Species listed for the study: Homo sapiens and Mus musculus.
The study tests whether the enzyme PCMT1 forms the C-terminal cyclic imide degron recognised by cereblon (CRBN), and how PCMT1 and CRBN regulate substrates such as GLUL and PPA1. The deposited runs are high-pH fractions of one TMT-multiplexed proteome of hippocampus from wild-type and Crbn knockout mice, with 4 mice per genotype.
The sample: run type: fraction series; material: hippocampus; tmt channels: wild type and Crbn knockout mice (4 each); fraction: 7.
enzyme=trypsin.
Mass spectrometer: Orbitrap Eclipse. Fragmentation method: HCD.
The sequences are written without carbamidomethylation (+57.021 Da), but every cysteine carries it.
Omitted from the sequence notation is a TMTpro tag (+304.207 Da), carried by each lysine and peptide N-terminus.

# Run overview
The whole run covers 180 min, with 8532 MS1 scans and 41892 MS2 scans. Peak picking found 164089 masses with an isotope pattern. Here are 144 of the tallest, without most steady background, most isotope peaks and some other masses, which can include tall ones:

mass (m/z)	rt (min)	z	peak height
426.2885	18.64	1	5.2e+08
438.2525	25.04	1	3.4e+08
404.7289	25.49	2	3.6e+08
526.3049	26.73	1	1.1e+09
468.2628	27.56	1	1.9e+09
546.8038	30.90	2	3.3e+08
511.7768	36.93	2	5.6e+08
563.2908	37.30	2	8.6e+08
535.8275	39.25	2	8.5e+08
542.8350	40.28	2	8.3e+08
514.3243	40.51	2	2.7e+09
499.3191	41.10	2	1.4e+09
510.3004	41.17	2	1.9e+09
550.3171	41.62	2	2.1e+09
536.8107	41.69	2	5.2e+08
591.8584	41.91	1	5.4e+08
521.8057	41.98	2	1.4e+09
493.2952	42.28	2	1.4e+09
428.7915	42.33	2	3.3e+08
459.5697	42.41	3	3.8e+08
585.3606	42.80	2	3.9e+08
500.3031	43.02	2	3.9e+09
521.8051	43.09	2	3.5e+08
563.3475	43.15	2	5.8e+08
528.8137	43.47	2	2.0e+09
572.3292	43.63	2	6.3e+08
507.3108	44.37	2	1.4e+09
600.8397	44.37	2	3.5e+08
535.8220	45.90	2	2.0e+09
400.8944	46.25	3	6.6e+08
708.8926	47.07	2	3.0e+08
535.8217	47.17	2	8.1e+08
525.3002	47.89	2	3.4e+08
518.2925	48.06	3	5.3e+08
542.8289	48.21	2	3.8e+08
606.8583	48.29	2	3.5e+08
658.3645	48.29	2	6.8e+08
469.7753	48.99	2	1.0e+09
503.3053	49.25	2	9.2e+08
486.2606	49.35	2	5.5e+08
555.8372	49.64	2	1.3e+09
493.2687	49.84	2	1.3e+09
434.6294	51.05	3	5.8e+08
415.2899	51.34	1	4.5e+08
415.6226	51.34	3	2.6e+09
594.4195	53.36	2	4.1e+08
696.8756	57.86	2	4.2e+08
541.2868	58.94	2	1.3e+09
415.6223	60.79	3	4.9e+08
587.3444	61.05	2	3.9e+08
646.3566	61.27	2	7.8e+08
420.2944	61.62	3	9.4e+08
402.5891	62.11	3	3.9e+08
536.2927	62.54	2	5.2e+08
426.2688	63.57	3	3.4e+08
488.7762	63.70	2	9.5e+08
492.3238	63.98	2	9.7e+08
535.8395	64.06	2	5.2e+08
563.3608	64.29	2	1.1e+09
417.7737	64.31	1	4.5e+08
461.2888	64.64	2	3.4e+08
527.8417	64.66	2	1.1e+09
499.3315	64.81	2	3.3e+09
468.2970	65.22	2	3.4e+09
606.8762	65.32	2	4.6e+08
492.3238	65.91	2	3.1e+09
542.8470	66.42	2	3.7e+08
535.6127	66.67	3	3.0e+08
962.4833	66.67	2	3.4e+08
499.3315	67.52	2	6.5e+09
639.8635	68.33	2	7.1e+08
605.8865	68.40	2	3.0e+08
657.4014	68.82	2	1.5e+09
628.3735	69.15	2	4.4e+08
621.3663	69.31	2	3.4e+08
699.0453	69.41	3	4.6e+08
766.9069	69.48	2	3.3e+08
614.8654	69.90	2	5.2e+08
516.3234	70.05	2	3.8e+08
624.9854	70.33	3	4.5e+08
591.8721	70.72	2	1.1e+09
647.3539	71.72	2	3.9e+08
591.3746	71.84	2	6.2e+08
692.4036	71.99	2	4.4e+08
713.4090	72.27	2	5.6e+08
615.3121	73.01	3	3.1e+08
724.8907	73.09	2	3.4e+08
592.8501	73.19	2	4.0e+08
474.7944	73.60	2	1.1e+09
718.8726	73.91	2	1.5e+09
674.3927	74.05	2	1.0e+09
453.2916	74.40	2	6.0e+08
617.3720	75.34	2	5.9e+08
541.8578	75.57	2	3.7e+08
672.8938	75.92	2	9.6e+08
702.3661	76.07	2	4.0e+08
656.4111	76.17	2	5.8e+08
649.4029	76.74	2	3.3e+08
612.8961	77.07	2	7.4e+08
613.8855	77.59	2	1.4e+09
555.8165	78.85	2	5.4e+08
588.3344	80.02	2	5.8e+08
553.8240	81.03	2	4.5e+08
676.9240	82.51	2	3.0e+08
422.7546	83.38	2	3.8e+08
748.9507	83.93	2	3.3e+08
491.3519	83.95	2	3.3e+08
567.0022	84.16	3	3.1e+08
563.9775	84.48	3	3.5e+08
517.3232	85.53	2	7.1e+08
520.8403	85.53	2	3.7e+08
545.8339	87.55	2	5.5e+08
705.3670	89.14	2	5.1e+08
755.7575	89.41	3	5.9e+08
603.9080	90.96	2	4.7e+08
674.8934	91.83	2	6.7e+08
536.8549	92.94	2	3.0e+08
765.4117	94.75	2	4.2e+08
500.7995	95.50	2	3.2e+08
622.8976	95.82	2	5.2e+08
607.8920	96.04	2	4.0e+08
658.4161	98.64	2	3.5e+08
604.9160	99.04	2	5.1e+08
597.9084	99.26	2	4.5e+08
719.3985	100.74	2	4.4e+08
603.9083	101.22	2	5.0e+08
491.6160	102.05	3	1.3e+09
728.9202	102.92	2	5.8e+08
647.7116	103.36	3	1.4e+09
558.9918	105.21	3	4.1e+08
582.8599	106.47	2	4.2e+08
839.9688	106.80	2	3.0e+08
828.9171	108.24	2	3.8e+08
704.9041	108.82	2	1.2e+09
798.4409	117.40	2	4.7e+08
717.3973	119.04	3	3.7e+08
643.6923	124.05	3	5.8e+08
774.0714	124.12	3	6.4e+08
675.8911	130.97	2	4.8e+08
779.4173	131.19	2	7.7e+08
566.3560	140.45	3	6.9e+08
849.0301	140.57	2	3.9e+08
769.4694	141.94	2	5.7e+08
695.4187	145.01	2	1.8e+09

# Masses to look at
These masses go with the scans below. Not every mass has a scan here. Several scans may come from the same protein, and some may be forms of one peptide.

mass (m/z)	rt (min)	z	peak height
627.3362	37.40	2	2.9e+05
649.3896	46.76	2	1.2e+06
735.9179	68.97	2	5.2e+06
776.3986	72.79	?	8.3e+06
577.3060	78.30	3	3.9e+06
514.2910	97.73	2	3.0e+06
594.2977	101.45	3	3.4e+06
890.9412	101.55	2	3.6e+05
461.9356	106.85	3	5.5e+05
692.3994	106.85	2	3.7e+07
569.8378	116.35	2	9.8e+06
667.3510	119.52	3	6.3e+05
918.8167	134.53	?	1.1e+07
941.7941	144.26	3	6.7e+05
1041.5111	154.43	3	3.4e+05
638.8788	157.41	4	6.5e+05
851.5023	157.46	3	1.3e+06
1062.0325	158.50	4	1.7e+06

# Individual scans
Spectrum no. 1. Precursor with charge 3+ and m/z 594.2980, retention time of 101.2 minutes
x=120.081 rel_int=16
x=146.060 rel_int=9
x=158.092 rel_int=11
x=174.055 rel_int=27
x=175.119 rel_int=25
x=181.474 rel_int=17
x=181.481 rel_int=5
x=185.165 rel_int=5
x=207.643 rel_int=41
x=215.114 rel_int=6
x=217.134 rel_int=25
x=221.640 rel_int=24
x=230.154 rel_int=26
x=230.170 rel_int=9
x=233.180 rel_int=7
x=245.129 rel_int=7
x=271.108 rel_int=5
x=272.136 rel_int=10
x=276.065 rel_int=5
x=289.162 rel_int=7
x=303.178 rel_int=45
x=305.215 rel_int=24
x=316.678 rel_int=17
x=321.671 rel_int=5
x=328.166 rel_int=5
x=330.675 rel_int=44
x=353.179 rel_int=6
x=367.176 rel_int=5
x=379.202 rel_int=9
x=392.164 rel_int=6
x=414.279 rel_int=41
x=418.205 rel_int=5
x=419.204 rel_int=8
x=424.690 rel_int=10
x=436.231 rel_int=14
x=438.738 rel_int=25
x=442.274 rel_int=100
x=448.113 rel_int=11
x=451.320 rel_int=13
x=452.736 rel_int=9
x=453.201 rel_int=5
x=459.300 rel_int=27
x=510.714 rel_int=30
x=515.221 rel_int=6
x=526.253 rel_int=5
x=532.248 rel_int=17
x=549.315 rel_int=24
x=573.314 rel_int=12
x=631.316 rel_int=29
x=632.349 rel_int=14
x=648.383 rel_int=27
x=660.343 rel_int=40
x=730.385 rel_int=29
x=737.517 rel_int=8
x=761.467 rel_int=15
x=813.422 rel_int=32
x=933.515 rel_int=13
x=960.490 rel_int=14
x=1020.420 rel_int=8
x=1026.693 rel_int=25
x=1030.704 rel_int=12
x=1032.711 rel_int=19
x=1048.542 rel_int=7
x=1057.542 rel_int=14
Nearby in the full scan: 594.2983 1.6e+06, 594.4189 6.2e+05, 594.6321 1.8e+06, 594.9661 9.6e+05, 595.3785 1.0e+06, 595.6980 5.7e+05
Annotated peaks: immonium F at 120.081, y1-NH3 at 158.092, y1 at 175.119, b1 2+ at 221.640, y2-NH3 at 272.136, y2 at 289.162, tag ion at 305.215, b3 2+ at 367.176, a1 at 414.279, y3-NH3 at 419.204, b4 2+ at 424.690, y3 at 436.231, b1 at 442.274, internal CDGD at 448.113, b5 2+ at 453.201, b6 2+ at 510.714, y4 at 549.315, b2 at 573.314, y5 at 648.383, y6 at 761.467, y8 at 933.515, b6 at 1020.420, y9 at 1048.542
Sequences that fit: {"HMCDGDIVIFNR": 0.99}
Source protein: DNA-directed RNA polymerase II subunit RPB1 (Polr2a, P08775)

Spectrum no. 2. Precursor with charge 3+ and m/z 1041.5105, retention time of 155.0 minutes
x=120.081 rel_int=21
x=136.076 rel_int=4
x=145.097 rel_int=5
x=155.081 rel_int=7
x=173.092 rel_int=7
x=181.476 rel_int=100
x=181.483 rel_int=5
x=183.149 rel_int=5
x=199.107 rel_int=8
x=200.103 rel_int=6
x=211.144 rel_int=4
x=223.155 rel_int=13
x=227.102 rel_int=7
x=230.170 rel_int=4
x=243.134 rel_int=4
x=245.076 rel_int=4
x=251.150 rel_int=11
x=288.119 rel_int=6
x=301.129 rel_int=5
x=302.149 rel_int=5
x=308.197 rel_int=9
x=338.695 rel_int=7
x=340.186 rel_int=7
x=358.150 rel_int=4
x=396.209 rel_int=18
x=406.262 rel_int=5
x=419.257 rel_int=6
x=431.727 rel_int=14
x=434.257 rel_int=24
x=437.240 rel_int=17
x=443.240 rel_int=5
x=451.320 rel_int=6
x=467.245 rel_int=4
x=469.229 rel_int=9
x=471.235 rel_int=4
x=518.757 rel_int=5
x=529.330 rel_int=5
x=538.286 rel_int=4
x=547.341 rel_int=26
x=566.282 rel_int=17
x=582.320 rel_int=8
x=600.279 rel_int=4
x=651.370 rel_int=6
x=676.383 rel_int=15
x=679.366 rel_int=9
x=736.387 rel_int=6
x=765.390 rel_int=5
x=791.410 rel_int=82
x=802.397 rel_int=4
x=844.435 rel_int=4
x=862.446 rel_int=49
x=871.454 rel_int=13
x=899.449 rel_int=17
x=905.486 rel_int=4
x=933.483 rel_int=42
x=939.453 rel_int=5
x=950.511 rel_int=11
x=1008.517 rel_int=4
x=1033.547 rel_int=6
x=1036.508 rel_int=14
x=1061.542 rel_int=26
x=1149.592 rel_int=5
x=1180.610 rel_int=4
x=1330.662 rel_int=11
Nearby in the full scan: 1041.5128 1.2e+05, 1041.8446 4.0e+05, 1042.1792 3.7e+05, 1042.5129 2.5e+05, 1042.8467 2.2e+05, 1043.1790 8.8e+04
Annotated peaks: immonium F at 120.081, immonium Y at 136.076, internal AT-CO at 145.097, internal AT-H2O at 155.081, internal AT at 173.092, internal PL-CO at 183.149, internal PE-CO at 199.107, internal AQ at 200.103, internal PL at 211.144, internal HI-CO at 223.155, internal PE at 227.102, internal IE at 243.134, internal ED at 245.076, internal HI at 251.150, internal TAD at 288.119, internal YH at 301.129, internal PPL at 308.197, internal PLE at 340.186, internal GYH at 358.150, a1 at 406.262, b1 at 434.257, internal EPPL at 437.240, internal PLEE at 469.229, internal LGYH at 471.235, b2-H2O at 529.330, b2 at 547.341, internal PPLEE at 566.282, b3 at 676.383, internal PPLEEL at 679.366, y6 at 765.390, b4 at 791.410, b5-H2O at 844.435, b5 at 862.446, a6 at 905.486, b6 at 933.483, a7 at 1033.547, b7 at 1061.542, y11 at 1330.662
Sequences that fit: {"EIEDAAQFATADPEPPLEELGYHIY": 0.90}
Source protein: Pyruvate dehydrogenase E1 component subunit alpha, somatic form, mitochondrial (Pdha1, P35486)

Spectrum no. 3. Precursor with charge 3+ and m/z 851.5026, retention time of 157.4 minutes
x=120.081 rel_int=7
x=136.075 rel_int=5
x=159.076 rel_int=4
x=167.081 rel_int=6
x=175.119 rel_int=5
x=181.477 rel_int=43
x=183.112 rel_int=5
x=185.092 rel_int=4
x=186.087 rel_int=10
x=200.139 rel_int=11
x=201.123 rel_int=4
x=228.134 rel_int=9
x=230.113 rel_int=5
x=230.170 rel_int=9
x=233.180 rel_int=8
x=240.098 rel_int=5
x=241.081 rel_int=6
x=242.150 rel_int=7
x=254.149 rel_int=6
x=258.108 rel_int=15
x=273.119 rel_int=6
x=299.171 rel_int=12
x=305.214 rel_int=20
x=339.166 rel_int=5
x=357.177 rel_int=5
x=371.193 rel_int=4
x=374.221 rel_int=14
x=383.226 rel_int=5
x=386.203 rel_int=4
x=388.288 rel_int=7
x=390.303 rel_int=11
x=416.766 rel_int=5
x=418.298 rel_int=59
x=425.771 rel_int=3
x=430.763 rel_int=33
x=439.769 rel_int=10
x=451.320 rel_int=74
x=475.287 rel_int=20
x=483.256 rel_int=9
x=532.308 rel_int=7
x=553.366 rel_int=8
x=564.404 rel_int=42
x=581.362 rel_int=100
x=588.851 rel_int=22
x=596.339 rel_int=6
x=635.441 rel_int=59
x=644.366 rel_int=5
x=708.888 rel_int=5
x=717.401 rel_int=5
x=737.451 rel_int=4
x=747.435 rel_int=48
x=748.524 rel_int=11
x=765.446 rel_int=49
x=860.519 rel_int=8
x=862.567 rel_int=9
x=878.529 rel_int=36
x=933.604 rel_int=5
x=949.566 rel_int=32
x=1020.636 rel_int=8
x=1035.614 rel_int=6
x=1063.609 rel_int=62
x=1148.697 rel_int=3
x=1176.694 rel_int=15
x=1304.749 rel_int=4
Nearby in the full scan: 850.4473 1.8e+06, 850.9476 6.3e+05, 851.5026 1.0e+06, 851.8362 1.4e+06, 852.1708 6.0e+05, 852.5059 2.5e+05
Annotated peaks: immonium Y at 136.075, internal SA at 159.076, internal PS-H2O at 167.081, internal SL-H2O at 183.112, internal PS at 185.092, internal AN at 186.087, internal NI-CO at 200.139, internal SL at 201.123, internal NI at 228.134, internal QE-CO at 230.113, internal QE-H2O at 240.098, internal IQ at 242.150, internal QE at 258.108, internal SAN at 273.119, internal LAN at 299.171, tag ion at 305.214, internal QEV-H2O at 339.166, internal QEV at 357.177, internal IQE at 371.193, internal SLAN at 386.203, a1 at 390.303, b1 at 418.298, y1 at 451.320, internal PSLAN at 483.256, a2 at 553.366, y2 at 564.404, b2 at 581.362, internal PSLANI at 596.339, y3 at 635.441, a4 at 737.451, b4-H2O at 747.435, y4 at 748.524, b4 at 765.446, b5-H2O at 860.519, y5 at 862.567, b5 at 878.529, y6 at 933.604, b6 at 949.566, y7 at 1020.636, a7 at 1035.614, b7 at 1063.609, a8 at 1148.697, b8 at 1176.694, b9 at 1304.749
Sequences that fit: {"LYPSLANIQEVSANIAIK": 0.99}
Source protein: NAD-dependent malic enzyme, mitochondrial (Me2, Q99KE1)

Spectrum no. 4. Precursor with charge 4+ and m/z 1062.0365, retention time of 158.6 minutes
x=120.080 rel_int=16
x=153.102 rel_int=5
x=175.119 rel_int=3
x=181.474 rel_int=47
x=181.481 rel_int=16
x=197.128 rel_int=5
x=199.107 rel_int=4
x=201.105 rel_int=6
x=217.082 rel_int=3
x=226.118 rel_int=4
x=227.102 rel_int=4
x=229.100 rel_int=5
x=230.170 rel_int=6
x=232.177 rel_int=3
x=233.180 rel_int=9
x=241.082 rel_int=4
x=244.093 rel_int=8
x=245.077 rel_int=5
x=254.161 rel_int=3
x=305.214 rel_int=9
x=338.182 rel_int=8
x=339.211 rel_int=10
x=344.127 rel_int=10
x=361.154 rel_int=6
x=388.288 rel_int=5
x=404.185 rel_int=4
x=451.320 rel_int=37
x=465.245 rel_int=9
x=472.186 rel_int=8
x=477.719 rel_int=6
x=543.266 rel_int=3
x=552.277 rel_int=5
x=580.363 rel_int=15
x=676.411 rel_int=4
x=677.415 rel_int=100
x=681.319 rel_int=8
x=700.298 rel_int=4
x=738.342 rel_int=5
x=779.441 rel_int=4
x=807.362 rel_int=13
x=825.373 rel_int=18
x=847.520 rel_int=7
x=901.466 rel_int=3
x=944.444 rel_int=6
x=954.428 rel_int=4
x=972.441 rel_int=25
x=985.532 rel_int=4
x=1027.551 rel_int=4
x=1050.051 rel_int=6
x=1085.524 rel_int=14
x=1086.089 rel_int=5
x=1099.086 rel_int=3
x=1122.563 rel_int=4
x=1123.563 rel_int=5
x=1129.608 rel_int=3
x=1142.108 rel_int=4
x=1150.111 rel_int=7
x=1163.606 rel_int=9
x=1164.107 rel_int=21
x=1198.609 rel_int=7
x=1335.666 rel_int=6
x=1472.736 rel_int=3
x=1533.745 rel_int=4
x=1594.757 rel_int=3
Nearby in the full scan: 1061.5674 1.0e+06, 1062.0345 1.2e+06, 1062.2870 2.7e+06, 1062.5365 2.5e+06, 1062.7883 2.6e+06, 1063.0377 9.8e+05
Annotated peaks: immonium F at 120.080, internal PV at 197.128, internal EP-CO at 199.107, internal PM-CO at 201.105, internal SE at 217.082, internal EP at 227.102, internal PM at 229.100, internal DQ at 244.093, internal DE at 245.077, internal PR at 254.161, tag ion at 305.214, y3 2+ at 339.211, internal PMD at 344.127, y1 at 451.320, b1 at 465.245, internal PMDQ at 472.186, b2 at 552.277, y2 at 580.363, y3 at 677.415, b3 at 681.319, internal PMDQLD at 700.298, b4 at 738.342, b5-H2O at 807.362, b5 at 825.373, y5 at 847.520, a6 at 944.444, b6-H2O at 954.428, b6 at 972.441, b7 at 1085.524, b17 2+ at 1099.086, b18 2+ at 1163.606, b18 2+ M+1 at 1164.107, b8 at 1198.609, y9 at 1335.666
Sequences that fit: {"CSEGSFLLTTFPRPVTVEPMDQLDDEEGLPEK": 0.90}
Source protein: Non-POU domain-containing octamer-binding protein (Nono, Q99K48)

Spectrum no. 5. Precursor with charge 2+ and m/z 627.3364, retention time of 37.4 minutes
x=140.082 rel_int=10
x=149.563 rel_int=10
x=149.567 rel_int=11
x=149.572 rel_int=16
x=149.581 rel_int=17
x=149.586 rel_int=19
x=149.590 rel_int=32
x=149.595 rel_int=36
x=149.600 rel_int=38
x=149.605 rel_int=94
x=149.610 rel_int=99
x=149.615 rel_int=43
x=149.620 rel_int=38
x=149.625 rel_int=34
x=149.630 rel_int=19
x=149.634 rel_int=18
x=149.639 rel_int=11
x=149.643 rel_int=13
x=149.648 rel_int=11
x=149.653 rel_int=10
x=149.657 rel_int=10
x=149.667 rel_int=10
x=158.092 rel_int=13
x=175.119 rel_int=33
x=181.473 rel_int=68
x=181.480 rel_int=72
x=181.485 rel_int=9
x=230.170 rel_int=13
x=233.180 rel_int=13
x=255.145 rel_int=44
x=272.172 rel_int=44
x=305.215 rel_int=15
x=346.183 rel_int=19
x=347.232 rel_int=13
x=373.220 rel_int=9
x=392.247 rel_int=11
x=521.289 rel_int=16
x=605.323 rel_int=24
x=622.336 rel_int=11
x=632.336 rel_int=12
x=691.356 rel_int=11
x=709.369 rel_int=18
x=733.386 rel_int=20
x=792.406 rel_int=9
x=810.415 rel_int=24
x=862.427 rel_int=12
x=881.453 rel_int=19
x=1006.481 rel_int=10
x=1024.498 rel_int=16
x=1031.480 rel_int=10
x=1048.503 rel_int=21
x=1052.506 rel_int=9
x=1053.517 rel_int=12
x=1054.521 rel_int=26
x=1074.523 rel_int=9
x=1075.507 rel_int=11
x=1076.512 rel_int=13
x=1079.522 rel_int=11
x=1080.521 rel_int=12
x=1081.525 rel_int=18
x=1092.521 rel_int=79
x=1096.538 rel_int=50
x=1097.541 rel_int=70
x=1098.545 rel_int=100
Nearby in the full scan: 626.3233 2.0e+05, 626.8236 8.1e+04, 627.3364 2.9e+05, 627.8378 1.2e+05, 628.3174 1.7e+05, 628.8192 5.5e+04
Annotated peaks: y1-NH3 at 158.092, y1 at 175.119, y2-NH3 at 255.145, y2 at 272.172, tag ion at 305.215, y3 at 373.220, b1 at 392.247, b2 at 521.289, b3 at 622.336, y6 at 632.336, b4-H2O at 691.356, b4 at 709.369, y7 at 733.386, b5-H2O at 792.406, b5 at 810.415, y8 at 862.427, b6 at 881.453
Sequences that fit: {"SETSTATPR": 0.99}
Source protein: Axin-1 (Axin1, O35625)

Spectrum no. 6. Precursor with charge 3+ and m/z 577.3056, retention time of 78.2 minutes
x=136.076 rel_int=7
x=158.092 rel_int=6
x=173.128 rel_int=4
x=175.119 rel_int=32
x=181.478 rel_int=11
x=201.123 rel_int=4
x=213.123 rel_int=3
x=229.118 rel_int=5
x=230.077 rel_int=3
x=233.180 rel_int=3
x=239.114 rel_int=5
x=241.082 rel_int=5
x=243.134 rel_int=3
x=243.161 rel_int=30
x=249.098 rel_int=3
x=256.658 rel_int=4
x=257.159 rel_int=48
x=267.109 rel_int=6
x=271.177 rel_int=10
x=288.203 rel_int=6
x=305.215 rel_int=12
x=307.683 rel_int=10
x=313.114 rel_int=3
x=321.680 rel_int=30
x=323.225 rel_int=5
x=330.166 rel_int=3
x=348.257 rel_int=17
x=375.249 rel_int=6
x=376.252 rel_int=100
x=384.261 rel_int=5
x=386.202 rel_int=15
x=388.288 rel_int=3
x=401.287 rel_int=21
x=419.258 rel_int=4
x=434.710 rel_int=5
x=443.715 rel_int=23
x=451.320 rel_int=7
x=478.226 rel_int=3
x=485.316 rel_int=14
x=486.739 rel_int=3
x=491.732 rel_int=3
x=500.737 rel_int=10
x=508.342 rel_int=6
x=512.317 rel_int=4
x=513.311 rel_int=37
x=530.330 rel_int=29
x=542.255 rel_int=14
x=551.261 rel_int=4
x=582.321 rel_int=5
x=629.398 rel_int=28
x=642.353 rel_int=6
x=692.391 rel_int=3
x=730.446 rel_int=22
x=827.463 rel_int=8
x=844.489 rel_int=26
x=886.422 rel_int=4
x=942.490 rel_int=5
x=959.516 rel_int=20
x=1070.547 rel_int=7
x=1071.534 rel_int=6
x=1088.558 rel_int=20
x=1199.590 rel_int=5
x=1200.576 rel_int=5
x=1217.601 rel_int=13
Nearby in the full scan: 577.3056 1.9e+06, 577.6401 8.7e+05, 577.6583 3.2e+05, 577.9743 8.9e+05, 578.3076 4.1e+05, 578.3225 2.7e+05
Annotated peaks: y1-NH3 at 158.092, internal TV-CO at 173.128, y1 at 175.119, internal TV at 201.123, internal VE at 229.118, internal DN at 230.077, internal HE-CO at 239.114, internal EL at 243.134, internal HE-H2O at 249.098, b2 2+ at 257.159, internal HE at 267.109, y2-NH3 at 271.177, y2 at 288.203, tag ion at 305.215, b3 2+ at 321.680, internal TVE at 330.166, a1 at 348.257, b1 at 376.252, y3-NH3 at 384.261, b4 2+ at 386.202, y3 at 401.287, b5-H2O 2+ at 434.710, b5 2+ at 443.715, a2 at 485.316, b6-H2O 2+ at 491.732, b6 2+ at 500.737, y4-H2O at 512.317, b2 at 513.311, y4 at 530.330, b7-H2O 2+ at 542.255, b7 2+ at 551.261, y5 at 629.398, b3 at 642.353, y6 at 730.446, y7-NH3 at 827.463, y7 at 844.489, b5 at 886.422, y8-NH3 at 942.490, y8 at 959.516, y9-H2O at 1070.547, y9-NH3 at 1071.534, y9 at 1088.558, y10-H2O at 1199.590, b8 at 1200.576, y10 at 1217.601
Sequences that fit: {"AHEEDNTVELLR": 0.99}
Source protein: N-acetylaspartate synthetase (Nat8l, Q3UGX3)

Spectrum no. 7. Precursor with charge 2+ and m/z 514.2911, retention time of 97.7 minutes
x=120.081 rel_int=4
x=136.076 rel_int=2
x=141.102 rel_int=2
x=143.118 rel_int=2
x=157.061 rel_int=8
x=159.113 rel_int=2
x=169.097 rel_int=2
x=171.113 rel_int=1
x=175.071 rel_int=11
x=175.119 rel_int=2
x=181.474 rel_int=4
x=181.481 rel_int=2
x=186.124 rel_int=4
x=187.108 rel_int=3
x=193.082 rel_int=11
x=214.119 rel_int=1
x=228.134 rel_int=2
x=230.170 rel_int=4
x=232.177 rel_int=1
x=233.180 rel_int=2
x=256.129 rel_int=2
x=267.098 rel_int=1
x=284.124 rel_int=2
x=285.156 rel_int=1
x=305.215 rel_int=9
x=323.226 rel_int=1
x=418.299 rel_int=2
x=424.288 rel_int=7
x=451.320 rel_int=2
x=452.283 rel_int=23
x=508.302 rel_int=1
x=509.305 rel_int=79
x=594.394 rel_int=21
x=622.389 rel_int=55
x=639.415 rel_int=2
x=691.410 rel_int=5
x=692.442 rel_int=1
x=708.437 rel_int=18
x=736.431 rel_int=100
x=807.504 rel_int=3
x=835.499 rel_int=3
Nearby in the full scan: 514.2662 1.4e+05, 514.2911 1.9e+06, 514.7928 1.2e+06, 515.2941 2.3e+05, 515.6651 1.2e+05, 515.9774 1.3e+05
Annotated peaks: immonium F at 120.081, internal GL-CO at 143.118, internal VS-CO at 159.113, internal VS-H2O at 169.097, internal GL at 171.113, y2-H2O at 175.071, internal NV-CO at 186.124, internal VS at 187.108, y2 at 193.082, internal NV at 214.119, internal LN at 228.134, internal GLN at 285.156, tag ion at 305.215, a1 at 424.288, b1 at 452.283, b2 at 509.305, a3 at 594.394, b3 at 622.389, a4 at 708.437, b4 at 736.431, a5 at 807.504, b5 at 835.499
Sequences that fit: {"FGLNVSS": 0.90}
Source protein: SAP domain-containing ribonucleoprotein (Sarnp, Q9D1J3)

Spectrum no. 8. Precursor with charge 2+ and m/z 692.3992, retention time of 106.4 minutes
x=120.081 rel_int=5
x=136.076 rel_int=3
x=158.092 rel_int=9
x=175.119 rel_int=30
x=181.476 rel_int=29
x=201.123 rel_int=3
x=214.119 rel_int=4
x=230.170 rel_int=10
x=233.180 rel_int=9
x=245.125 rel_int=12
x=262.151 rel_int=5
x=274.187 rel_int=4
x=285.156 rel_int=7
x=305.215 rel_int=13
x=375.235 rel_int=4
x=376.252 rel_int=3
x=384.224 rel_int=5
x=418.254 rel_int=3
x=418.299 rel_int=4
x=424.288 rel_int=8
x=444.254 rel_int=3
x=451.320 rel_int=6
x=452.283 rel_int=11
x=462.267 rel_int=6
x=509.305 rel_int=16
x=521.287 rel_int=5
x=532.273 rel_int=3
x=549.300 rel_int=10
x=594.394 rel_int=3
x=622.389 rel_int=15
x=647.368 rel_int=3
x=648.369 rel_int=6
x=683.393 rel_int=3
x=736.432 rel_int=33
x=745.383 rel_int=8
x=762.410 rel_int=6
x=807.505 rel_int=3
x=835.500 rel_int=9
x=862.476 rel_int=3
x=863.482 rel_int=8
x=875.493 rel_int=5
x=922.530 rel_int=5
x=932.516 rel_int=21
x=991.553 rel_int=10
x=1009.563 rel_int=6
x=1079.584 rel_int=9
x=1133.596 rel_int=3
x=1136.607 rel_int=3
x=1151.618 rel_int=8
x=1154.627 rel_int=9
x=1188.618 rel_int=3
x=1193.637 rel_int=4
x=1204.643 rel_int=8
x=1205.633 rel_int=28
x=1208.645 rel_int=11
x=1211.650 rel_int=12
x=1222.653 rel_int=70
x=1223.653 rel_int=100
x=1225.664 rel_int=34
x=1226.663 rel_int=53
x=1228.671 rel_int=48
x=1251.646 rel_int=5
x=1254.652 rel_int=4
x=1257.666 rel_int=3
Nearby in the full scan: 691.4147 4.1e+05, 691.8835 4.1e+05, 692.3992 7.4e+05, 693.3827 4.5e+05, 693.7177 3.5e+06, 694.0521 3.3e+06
Relative to scan 7, the neutral mass is about 356.22 Da heavier. Recurring here: that scan's b1, b2, b3, b4 and b5. Shifted by that mass: scan 7's y2 to 549.300 (y5 here).
Annotated peaks: immonium F at 120.081, y1-NH3 at 158.092, y1 at 175.119, y2-NH3 at 245.125, y2 at 262.151, internal GLN at 285.156, tag ion at 305.215, y3 at 375.235, internal GLNV at 384.224, a1 at 424.288, y4-H2O at 444.254, b1 at 452.283, y4 at 462.267, b2 at 509.305, y5-NH3 at 532.273, y5 at 549.300, a3 at 594.394, b3 at 622.389, y6 at 648.369, prec-H2O 2+ at 683.393, b4 at 736.432, y7-NH3 at 745.383, y7 at 762.410, a5 at 807.505, b5 at 835.500, y8 at 875.493, b6 at 922.530, y9 at 932.516, b7-H2O at 991.553, b7 at 1009.563
Sequences that fit: {"FGLNVSSISR": 0.99}
Source protein: SAP domain-containing ribonucleoprotein (Sarnp, Q9D1J3)

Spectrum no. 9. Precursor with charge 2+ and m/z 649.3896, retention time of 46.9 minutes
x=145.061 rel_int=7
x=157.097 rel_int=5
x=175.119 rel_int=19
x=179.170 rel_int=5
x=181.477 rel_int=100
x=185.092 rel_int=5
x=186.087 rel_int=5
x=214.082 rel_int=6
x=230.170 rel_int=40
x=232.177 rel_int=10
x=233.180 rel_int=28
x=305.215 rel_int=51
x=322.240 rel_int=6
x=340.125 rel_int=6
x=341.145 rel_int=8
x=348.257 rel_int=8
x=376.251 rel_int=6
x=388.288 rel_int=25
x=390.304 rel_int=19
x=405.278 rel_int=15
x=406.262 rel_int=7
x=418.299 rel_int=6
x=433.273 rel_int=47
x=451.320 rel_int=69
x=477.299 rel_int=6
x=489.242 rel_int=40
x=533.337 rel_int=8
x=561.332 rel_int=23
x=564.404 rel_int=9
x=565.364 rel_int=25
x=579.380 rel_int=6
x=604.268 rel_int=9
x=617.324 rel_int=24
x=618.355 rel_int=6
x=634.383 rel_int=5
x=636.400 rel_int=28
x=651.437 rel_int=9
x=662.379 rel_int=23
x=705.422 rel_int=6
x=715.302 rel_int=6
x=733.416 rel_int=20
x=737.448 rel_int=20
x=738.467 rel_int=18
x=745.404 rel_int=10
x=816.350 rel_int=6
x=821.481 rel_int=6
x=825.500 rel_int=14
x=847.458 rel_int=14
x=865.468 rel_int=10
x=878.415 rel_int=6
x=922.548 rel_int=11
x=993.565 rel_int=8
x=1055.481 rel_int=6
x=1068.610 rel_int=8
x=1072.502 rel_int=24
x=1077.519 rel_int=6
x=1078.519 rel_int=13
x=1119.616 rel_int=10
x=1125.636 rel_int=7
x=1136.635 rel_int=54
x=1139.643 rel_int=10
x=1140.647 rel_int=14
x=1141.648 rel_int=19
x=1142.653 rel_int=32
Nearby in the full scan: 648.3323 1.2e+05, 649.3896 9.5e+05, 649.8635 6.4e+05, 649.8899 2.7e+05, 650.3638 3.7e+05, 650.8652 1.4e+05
Annotated peaks: nothing assigned
Sequences that fit: no peptide assigned

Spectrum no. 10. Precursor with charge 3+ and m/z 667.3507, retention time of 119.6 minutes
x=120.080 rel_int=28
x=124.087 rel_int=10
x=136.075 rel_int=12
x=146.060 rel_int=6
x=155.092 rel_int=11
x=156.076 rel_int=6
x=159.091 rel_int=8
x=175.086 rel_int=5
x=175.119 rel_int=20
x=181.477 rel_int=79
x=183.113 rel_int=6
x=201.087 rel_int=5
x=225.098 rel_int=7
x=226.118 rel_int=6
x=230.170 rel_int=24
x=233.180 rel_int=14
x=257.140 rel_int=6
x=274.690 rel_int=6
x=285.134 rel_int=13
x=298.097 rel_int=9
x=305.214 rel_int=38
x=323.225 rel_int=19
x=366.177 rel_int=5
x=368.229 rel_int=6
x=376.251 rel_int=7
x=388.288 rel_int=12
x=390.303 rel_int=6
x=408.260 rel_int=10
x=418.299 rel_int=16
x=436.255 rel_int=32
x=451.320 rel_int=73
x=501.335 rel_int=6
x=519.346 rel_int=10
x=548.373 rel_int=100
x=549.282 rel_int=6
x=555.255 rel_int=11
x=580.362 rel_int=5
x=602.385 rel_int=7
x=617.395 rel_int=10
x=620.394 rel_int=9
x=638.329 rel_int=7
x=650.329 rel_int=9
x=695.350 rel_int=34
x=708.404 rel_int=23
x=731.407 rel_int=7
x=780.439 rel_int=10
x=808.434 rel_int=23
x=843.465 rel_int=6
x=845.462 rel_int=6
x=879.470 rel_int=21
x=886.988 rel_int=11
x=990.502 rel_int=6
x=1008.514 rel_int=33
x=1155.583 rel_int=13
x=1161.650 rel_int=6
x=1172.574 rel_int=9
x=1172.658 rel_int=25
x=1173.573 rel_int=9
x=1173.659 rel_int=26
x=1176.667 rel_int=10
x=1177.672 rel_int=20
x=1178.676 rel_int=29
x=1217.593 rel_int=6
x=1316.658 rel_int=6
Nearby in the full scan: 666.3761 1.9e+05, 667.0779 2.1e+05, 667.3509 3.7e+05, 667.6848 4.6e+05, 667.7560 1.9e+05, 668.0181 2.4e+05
Annotated peaks: immonium F at 120.080, immonium W at 159.091, y2 2+ at 274.690, tag ion at 305.214, y1 at 451.320, y2 at 548.373, b2 at 638.329, b3 at 695.350, y3 at 708.404, a4 at 780.439, b4 at 808.434, y4 at 845.462, b5 at 879.470, b6-H2O at 990.502, b6 at 1008.514, b7 at 1155.583
Sequences that fit: {"M[Oxidation]WGLAEFHCPK": 0.70, "MW[Oxidation]GLAEFHCPK": 0.30}
Source protein: Shiftless antiviral inhibitor of ribosomal frameshifting protein homolog (Shfl, Q8CAK3)

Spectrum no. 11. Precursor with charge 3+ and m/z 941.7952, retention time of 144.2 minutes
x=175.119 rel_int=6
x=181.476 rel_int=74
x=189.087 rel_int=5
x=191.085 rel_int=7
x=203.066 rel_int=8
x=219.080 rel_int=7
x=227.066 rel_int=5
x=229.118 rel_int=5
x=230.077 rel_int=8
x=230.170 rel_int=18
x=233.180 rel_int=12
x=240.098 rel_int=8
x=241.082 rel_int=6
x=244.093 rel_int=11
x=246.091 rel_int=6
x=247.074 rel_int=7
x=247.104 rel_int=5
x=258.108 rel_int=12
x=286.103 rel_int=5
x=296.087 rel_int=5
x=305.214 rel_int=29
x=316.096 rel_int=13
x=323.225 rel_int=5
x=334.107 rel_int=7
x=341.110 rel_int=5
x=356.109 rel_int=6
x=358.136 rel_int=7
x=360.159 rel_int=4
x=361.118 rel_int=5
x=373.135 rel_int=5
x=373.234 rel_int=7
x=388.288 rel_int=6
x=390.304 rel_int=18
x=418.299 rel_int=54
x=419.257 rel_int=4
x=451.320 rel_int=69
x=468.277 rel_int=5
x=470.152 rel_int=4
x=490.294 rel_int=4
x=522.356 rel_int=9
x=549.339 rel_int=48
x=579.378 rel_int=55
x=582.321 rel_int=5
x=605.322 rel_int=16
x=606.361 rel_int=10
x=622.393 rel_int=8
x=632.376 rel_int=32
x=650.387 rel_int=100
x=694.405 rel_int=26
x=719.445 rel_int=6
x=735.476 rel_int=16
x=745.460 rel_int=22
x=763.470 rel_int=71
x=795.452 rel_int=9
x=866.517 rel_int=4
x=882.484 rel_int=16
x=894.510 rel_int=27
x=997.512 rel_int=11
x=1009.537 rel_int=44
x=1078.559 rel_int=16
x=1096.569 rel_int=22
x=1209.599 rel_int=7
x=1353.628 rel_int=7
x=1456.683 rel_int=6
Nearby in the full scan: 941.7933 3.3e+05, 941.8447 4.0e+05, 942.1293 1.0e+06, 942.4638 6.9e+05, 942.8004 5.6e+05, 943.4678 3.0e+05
Annotated peaks: internal ST at 189.087, internal SM-CO at 191.085, internal DS at 203.066, internal SM at 219.080, internal LD at 229.118, internal ND at 230.077, internal QE-H2O at 240.098, internal DQ at 244.093, internal MN at 246.091, internal MD at 247.074, internal QE at 258.108, tag ion at 305.214, internal MDS-H2O at 316.096, internal MDS at 334.107, internal NDQ at 358.136, internal IMD at 360.159, internal MND at 361.118, internal DQE at 373.135, a1 at 390.304, b1 at 418.299, y1 at 451.320, y2 at 522.356, b2 at 549.339, y3 at 579.378, a3 at 622.393, b3-H2O at 632.376, b3 at 650.387, y4 at 694.405, a4 at 735.476, b4-H2O at 745.460, b4 at 763.470, y5 at 795.452, a5 at 866.517, y6 at 882.484, b5 at 894.510, y7 at 997.512, b6 at 1009.537, b7-H2O at 1078.559, b7 at 1096.569, b8-H2O at 1209.599, b10 at 1456.683
Sequences that fit: {"LMTIMDSMNDQELDSTDGAK": 0.99}
Source protein: Signal recognition particle subunit SRP54 (Srp54, P14576)

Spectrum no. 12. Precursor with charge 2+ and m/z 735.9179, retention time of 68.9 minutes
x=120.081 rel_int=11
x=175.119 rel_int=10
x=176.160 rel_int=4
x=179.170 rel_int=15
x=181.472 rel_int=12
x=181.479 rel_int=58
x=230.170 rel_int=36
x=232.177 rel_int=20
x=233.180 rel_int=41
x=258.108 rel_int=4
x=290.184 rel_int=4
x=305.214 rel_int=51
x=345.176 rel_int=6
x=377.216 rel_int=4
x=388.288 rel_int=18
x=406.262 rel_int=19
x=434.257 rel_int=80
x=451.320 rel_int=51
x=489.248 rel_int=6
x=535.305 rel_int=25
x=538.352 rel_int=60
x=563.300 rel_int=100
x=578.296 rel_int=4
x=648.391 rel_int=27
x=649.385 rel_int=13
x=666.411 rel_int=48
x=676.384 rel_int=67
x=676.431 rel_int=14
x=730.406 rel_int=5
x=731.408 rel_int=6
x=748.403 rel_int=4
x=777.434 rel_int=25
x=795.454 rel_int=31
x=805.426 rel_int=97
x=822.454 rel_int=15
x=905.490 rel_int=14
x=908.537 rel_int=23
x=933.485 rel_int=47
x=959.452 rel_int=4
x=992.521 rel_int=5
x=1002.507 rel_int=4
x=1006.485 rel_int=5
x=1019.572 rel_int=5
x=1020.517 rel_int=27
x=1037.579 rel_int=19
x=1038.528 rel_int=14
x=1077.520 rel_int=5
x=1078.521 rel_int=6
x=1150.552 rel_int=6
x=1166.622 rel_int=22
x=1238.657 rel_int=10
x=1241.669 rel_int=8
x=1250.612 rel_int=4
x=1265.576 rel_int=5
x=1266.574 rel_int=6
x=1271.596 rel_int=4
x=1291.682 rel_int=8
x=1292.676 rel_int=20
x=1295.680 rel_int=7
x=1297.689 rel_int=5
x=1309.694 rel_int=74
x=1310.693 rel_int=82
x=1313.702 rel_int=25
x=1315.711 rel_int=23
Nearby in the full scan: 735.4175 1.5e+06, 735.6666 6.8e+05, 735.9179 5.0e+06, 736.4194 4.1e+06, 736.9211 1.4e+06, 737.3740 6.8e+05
Annotated peaks: internal EQ at 258.108, tag ion at 305.214, a1 at 406.262, b1 at 434.257, y1 at 451.320, a2 at 535.305, y2 at 538.352, b2 at 563.300, a3 at 648.391, y3-NH3 at 649.385, y3 at 666.411, b3 at 676.384, a4 at 777.434, y4 at 795.454, b4 at 805.426, a5 at 905.490, y5 at 908.537, b5 at 933.485, a6 at 992.521, b6-H2O at 1002.507, y6-H2O at 1019.572, b6 at 1020.517, y6 at 1037.579
Sequences that fit: {"EELEQSK": 0.99}
Source protein: Nuclear mitotic apparatus protein 1 (Numa1, E9Q7G0)

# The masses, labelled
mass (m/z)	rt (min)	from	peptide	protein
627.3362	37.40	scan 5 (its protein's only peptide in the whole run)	SETSTATPR	Axin1 (rests on one peptide)
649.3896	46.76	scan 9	unknown	-
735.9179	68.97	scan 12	EELEQSK	Numa1
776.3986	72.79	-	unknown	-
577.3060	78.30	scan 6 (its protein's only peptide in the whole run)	AHEEDNTVELLR	Nat8l (rests on one peptide)
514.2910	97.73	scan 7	FGLNVSS	Sarnp
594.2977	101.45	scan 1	HMCDGDIVIFNR	Polr2a
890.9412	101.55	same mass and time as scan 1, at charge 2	HMCDGDIVIFNR	Polr2a
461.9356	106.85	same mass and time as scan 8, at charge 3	FGLNVSSISR	Sarnp
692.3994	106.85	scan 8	FGLNVSSISR	Sarnp
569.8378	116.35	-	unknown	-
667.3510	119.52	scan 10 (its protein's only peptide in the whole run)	M[Oxidation]WGLAEFHCPK (site uncertain)	Shfl (rests on one peptide)
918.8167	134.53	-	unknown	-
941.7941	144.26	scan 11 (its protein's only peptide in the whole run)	LMTIMDSMNDQELDSTDGAK	Srp54 (rests on one peptide)
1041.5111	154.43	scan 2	EIEDAAQFATADPEPPLEELGYHIY	Pdha1
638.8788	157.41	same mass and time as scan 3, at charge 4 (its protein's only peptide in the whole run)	LYPSLANIQEVSANIAIK	Me2 (rests on one peptide)
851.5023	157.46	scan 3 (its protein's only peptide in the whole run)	LYPSLANIQEVSANIAIK	Me2 (rests on one peptide)
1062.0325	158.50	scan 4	CSEGSFLLTTFPRPVTVEPMDQLDDEEGLPEK	Nono

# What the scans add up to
- Scans 7 and 8: 2 peptides of SAP domain-containing ribonucleoprotein (Sarnp, Q9D1J3). These scans cover residues 157-166 of its 210 residues.